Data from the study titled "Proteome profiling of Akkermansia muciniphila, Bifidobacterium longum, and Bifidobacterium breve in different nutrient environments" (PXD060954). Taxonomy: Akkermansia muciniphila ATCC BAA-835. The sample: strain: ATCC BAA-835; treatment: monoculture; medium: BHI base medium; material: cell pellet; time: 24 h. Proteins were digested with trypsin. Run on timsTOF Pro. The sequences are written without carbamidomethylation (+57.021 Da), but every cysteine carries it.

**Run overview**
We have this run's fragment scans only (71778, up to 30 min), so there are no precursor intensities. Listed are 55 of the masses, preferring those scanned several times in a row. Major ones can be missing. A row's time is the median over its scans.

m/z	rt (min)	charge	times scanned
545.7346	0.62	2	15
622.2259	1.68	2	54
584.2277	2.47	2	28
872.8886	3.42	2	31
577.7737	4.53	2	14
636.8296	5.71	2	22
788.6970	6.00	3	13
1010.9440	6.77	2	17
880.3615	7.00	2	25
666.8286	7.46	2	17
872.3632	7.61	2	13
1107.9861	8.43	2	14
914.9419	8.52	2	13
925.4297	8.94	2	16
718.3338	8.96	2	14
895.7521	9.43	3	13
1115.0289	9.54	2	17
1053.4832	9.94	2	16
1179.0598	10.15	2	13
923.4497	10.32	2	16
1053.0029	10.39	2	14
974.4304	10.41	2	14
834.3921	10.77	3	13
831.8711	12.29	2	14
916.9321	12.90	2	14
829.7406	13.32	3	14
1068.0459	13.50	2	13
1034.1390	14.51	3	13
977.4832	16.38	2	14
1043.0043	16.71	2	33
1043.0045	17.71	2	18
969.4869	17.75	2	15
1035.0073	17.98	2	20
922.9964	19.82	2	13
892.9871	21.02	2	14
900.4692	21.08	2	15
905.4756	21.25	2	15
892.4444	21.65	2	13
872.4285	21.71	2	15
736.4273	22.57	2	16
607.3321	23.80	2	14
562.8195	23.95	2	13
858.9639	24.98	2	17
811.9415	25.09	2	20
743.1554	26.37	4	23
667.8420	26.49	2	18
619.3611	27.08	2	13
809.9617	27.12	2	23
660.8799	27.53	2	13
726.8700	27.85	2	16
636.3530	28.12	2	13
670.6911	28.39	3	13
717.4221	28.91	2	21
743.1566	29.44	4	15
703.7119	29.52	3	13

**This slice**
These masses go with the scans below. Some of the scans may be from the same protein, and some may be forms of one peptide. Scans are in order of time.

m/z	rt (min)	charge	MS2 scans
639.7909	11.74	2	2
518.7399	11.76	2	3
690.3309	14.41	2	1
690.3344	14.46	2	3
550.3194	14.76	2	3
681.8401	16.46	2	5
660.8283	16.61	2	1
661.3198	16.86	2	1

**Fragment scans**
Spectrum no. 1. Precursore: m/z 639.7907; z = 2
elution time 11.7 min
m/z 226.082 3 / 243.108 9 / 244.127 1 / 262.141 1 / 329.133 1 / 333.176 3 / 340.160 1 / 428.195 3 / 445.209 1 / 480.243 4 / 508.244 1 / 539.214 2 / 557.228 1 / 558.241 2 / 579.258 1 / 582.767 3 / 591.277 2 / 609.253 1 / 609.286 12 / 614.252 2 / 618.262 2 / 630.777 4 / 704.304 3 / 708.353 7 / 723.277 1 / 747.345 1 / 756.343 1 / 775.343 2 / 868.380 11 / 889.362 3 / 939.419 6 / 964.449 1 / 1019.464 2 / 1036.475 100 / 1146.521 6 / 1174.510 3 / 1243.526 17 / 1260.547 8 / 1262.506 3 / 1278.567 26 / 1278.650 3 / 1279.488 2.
Ions assigned: 1036.475 y9, 1278.567 p, 609.286 y5, 868.380 y7, 243.108 b2, 708.353 y6, 1146.521 y10-H2O, 939.419 y8, 480.243 y4, 226.082 b2-NH3, 704.304 internal-PACVEF, 333.176 y3, 428.195 internal-PACV, 582.767 y10++, 591.277 y5-H2O, 340.160 b3, 244.127 y2-H2O, 262.141 y2
Hits:
1. NQPACVEFADK (0.99)

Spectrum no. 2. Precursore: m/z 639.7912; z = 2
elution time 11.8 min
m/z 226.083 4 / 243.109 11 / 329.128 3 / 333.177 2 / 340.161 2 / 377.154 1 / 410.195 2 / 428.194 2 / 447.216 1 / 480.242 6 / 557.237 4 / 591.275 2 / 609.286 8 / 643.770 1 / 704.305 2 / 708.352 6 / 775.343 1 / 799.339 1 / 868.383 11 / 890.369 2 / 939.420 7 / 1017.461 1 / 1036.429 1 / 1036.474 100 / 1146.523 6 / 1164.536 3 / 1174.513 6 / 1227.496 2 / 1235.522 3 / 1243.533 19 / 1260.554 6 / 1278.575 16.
The same precursor as scan 1 and at about the same time. Recurring here: scan 1's b3, y3, y4, y5, y6, y7, y8 and y9.
Ions assigned: 1036.474 y9, 1278.575 p, 868.383 y7, 243.109 b2, 609.286 y5, 939.420 y8, 1146.523 y10-H2O, 708.352 y6, 480.242 y4, 557.237 internal-PACVE, 226.083 b2-NH3, 1164.536 y10, 329.128 internal-PAC, 704.305 internal-PACVEF, 333.177 y3, 428.194 internal-PACV, 591.275 y5-H2O, 340.161 b3, 799.339 b7
Hits:
1. NQPACVEFADK (0.99)

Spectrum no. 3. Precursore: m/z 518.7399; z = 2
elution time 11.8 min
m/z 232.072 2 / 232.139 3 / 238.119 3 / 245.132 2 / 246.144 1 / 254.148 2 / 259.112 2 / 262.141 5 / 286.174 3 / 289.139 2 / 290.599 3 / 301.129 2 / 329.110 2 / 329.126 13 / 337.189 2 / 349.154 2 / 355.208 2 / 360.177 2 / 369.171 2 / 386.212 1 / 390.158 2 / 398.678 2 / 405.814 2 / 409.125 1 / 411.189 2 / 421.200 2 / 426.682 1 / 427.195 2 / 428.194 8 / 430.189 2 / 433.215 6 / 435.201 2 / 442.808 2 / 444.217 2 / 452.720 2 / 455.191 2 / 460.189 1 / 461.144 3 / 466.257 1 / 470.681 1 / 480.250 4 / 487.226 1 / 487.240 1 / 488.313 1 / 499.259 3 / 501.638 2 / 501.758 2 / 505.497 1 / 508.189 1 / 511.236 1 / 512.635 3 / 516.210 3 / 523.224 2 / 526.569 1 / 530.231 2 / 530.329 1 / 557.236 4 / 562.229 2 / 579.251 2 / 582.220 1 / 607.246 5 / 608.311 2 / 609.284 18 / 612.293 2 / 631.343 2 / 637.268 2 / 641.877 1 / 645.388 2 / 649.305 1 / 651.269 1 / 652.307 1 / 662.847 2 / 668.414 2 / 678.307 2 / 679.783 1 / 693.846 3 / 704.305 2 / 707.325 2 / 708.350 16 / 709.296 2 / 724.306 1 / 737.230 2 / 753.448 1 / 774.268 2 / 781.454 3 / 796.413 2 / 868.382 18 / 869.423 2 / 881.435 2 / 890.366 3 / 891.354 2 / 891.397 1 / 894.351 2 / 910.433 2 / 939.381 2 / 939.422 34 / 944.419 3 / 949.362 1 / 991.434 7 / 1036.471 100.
Compared with scan 1, the neutral mass is about 242.10 Da lighter. Shared peaks include scan 1's y2, y4, y5, y6, y7 and y8.
Ions assigned: 1036.471 p, 939.422 y8, 609.284 y5, 868.382 y7, 708.350 y6, 329.126 b3, 428.194 b4, 262.141 y2, 480.250 y4, 557.236 b5, 890.366 b8, 704.305 b6, 301.129 a3
Hits:
1. PACVEFADK (0.99)

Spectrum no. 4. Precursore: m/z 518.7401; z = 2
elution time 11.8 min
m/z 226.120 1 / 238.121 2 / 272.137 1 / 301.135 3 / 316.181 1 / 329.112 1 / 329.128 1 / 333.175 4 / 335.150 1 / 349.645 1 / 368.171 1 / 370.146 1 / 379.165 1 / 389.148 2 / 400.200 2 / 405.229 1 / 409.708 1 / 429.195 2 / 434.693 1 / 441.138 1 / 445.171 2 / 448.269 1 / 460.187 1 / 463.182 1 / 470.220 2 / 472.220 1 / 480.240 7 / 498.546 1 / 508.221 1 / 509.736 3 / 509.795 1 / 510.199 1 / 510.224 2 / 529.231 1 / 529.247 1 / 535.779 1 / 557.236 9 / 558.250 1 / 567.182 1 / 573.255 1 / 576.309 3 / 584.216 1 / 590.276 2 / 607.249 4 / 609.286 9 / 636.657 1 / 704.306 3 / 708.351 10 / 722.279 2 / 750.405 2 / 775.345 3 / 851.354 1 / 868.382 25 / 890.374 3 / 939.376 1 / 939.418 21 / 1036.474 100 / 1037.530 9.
The same precursor as scan 3 and at about the same time. Shared peaks include that scan's b5, b6, b8, y4, y5, y6, y7 and y8.
Ions assigned: 1036.474 p, 868.382 y7, 939.418 y8, 708.351 y6, 557.236 b5, 609.286 y5, 480.240 y4, 333.175 y3, 704.306 b6, 301.135 a3, 775.345 b7, 509.736 p-H2O++, 890.374 b8, 389.148 internal-CVE, 510.224 p-NH3++, 470.220 y8++, 460.187 internal-ACVE, 851.354 y7-NH3, 329.128 b3, 434.693 y7++, 463.182 internal-EFAD
Hits:
1. PACVEFADK (0.99)

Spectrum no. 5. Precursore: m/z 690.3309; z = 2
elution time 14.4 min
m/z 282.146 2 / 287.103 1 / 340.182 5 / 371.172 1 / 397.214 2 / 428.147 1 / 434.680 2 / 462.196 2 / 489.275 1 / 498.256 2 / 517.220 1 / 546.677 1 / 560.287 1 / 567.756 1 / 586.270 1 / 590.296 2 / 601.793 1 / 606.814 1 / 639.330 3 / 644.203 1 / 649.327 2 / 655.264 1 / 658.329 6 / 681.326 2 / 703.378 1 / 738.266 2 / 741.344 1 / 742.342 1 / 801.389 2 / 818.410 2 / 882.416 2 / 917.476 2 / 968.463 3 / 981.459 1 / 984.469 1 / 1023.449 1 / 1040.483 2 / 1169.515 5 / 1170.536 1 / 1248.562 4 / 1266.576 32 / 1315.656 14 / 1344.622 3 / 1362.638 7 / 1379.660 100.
Ions assigned: 1379.660 p, 1266.576 y11, 1169.515 y10, 340.182 b3, 1248.562 y11-H2O, 639.330 y5, 818.410 y7-CH4SO, 397.214 b4, 1040.483 y9, 498.256 b5, 882.416 y7, 681.326 p-H2O++, 741.344 b7, 1023.449 y9-NH3
Hits:
1. LPEGTQN[Deamidated]GM[Oxidation]IFR (0.98)

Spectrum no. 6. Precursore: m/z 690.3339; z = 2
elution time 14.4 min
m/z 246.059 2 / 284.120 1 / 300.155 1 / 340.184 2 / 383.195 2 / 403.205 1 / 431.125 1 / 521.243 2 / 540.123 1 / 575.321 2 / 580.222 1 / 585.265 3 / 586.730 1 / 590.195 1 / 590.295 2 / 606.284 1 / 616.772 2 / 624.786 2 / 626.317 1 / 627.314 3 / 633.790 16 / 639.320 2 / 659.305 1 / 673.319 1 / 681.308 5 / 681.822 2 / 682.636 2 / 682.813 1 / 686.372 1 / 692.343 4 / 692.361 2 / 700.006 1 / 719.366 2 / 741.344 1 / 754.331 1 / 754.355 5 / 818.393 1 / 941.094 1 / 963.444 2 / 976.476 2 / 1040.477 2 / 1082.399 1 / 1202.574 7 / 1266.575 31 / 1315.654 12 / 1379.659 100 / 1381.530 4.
Same precursor as scan 5 and at about the same time. Shared peaks include that scan's b3, b7, y5, y9 and y11.
Ions assigned: 1379.659 p, 1266.575 y11, 633.790 y11++, 1202.574 y11-CH4SO, 754.355 y6, 585.265 y10++, 639.320 y5, 681.822 p-NH3++, 624.786 y11-H2O++, 976.476 y9-CH4SO, 1040.477 y9, 340.184 b3, 741.344 b7, 626.317 b6
Hits:
1. LPEGTQN[Deamidated]GM[Oxidation]IFR (0.65)

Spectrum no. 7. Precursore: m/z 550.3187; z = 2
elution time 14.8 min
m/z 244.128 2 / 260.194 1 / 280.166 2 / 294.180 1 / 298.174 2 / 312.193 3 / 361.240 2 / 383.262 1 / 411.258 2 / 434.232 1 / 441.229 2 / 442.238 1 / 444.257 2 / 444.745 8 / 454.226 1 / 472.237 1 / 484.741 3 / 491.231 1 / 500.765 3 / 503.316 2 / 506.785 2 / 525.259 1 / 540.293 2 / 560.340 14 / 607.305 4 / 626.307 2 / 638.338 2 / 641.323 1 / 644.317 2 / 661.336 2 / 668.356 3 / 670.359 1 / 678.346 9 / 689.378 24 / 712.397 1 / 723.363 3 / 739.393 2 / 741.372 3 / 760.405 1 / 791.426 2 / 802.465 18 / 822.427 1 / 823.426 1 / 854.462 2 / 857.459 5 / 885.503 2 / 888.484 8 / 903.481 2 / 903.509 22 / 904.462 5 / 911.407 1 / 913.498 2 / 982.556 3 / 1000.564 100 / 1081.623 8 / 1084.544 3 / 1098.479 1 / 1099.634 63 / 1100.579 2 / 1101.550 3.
Ions assigned: 1000.564 y10, 1099.634 p, 689.378 y7, 903.509 y9, 802.465 y8, 560.340 y6, 982.556 y10-H2O, 668.356 b7, 312.193 internal-PTL, 739.393 b8, 885.503 y9-H2O, 411.258 b4, 361.240 y3, 298.174 b3, 441.229 internal-PTLE, 540.293 b5, 503.316 y5, 280.166 b3-H2O, 244.128 internal-AAT, 383.262 a4, 260.194 y2, 823.426 b9-H2O iso1, 822.427 b9-H2O, 294.180 internal-PTL-H2O
Hits:
1. VPTLEGAATIK (0.99)

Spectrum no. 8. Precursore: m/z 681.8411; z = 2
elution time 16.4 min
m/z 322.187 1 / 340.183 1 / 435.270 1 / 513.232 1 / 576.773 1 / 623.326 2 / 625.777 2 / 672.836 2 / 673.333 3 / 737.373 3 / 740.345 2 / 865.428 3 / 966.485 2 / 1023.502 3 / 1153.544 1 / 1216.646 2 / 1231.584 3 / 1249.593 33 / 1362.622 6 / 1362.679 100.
Against scan 5, this peptide measures about 16.98 Da lighter. Recurring here: scan 5's b3. Shifted by that mass: scan 5's y7 to 865.428, y9 to 1023.502, y11 to 1249.593.
Ions assigned: 1362.679 p, 1249.593 y11, 1023.502 y9, 673.333 p-NH3++, 737.373 y6, 865.428 y7, 1231.584 y11-H2O, 623.326 y5, 672.836 p-H2O++, 740.345 b7, 966.485 y8, 435.270 y3, 322.187 y2, 340.183 b3, 576.773 y10++
Hits:
1. LPEGTQNGMIFR (0.99)

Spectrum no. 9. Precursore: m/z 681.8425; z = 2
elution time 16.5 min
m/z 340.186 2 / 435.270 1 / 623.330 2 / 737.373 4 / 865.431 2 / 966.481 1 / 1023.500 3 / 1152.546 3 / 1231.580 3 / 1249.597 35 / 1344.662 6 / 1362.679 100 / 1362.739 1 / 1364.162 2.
Same precursor as scan 8 and at about the same time. The peaks in common include scan 8's b3, y3, y5, y6, y7, y8, y9 and y11.
Ions assigned: 1362.679 p, 1249.597 y11, 737.373 y6, 1023.500 y9, 1231.580 y11-H2O, 1152.546 y10, 865.431 y7, 623.330 y5, 340.186 b3, 966.481 y8, 435.270 y3
Hits:
1. LPEGTQNGMIFR (0.99)

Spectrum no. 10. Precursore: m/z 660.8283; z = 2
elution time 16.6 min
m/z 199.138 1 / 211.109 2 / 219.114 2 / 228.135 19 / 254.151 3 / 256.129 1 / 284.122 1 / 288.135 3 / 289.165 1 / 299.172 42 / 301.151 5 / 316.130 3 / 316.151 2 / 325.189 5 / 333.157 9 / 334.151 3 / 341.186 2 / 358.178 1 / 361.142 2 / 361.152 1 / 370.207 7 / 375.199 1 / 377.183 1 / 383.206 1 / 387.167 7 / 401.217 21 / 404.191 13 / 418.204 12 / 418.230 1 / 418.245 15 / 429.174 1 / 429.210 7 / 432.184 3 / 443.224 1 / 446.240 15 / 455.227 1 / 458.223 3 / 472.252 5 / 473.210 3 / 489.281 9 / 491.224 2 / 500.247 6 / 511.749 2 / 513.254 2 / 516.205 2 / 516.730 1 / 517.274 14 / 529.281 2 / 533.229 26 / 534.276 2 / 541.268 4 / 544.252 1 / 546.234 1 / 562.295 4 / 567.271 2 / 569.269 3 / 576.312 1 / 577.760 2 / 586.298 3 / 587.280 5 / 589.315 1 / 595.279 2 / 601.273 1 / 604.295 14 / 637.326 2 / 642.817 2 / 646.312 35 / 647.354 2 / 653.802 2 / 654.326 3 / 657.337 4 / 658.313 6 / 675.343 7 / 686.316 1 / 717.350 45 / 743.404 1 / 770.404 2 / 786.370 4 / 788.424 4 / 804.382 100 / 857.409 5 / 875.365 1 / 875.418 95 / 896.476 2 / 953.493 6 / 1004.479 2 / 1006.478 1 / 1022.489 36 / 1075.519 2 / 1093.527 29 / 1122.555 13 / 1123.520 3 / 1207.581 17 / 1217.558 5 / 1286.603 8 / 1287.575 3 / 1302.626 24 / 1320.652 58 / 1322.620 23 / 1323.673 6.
Ions assigned: 804.382 y7, 875.418 y8, 1320.652 p, 717.350 y6, 299.172 b3, 1022.489 y9, 646.312 y5, 1093.527 y10, 533.229 y4, 228.135 b2, 1207.581 y11, 418.245 a4, 446.240 b4, 604.295 y11++, 517.274 b5, 404.191 internal-NAFA, 418.204 y3, 489.281 a5, 333.157 internal-NAF, 675.343 b7, 429.210 b4-NH3, 658.313 b7-NH3, 500.247 b5-NH3, 587.280 b6-NH3, 857.409 y8-H2O, 788.424 b8, 657.337 b7-H2O, 786.370 y7-H2O, 586.298 b6-H2O, 595.279 y11-H2O++, 211.109 b2-NH3, 1075.519 y10-H2O, 516.205 y4-NH3, 219.114 internal-AF, 647.354 a7, 1004.479 y9-H2O, 511.749 y9++, 289.165 y2, 377.183 internal-AFAS
Hits:
1. LNAFASALDENR (0.99)

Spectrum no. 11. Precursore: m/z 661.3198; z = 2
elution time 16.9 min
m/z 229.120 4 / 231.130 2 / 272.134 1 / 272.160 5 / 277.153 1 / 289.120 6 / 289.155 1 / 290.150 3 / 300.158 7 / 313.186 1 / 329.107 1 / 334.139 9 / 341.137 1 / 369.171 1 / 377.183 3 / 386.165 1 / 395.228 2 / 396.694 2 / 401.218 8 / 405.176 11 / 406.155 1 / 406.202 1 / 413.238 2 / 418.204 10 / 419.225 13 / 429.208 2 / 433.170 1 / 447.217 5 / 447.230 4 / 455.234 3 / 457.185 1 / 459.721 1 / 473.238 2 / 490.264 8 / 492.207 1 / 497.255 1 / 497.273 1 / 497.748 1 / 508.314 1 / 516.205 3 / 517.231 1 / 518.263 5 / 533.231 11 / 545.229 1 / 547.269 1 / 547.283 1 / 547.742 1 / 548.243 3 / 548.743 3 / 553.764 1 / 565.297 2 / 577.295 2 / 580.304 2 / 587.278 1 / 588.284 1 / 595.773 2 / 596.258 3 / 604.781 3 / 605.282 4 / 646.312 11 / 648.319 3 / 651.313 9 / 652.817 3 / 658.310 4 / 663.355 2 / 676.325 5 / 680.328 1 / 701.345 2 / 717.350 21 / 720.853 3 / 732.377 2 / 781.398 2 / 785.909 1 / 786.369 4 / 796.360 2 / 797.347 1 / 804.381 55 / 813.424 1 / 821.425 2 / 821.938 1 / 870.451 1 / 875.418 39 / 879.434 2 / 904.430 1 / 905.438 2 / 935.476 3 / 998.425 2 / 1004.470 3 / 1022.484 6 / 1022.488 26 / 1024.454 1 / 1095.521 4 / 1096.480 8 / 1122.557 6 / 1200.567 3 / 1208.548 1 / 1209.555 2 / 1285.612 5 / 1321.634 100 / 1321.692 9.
Against scan 10, this peptide measures about 0.98 Da heavier. Recurring here: that scan's y3, y4, y5, y6, y7, y8 and y9. Moved by the same mass: scan 10's b2 to 229.120, b3 to 300.158, b4 to 447.230, b5 to 518.263, b7 to 676.325.
Ions assigned: 1321.634 p, 804.381 y7, 875.418 y8, 1022.488 y9, 717.350 y6, 419.225 a4, 646.312 y5, 533.231 y4, 405.176 internal-N[Deamidated]AFA, 418.204 y3, 334.139 internal-N[Deamidated]AF, 490.264 a5, 300.158 b3, 676.325 b7, 272.160 a3, 518.263 b5, 229.120 b2, 605.282 b6, 447.230 b4, 658.310 b7-H2O, 786.369 y7-H2O, 290.150 internal-AFA, 596.258 y11-NH3++, 652.817 p-NH3++, 1004.470 y9-H2O, 604.781 y11++, 516.205 y4-NH3, 377.183 internal-AFAS, 595.773 y11-H2O++, 577.295 a6, 429.208 b4-H2O, 904.430 b9, 272.134 y2-NH3, 1208.548 y11, 547.269 y10++, 587.278 b6-H2O
Hits:
1. LN[Deamidated]AFASALDENR (0.99)

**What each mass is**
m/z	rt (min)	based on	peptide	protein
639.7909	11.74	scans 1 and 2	NQPACVEFADK	dnaJ
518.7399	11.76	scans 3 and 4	PACVEFADK	dnaJ
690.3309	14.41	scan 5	LPEGTQN[Deamidated]GM[Oxidation]IFR	dnaJ
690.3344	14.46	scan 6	LPEGTQN[Deamidated]GM[Oxidation]IFR (uncertain)	dnaJ, if the peptide is right
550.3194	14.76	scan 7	VPTLEGAATIK	dnaJ
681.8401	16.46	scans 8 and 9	LPEGTQNGMIFR	dnaJ
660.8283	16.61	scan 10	LNAFASALDENR	dnaJ
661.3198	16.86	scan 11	LN[Deamidated]AFASALDENR	dnaJ

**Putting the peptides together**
- Scans 1, 2, 3, 4, 5, 7, 8, 9, 10 and 11: 5 peptides of Chaperone protein DnaJ (dnaJ, B2UL09). These scans cover residues 296-318 and 355-377 of its 385 residues. Scan 6 may belong here too.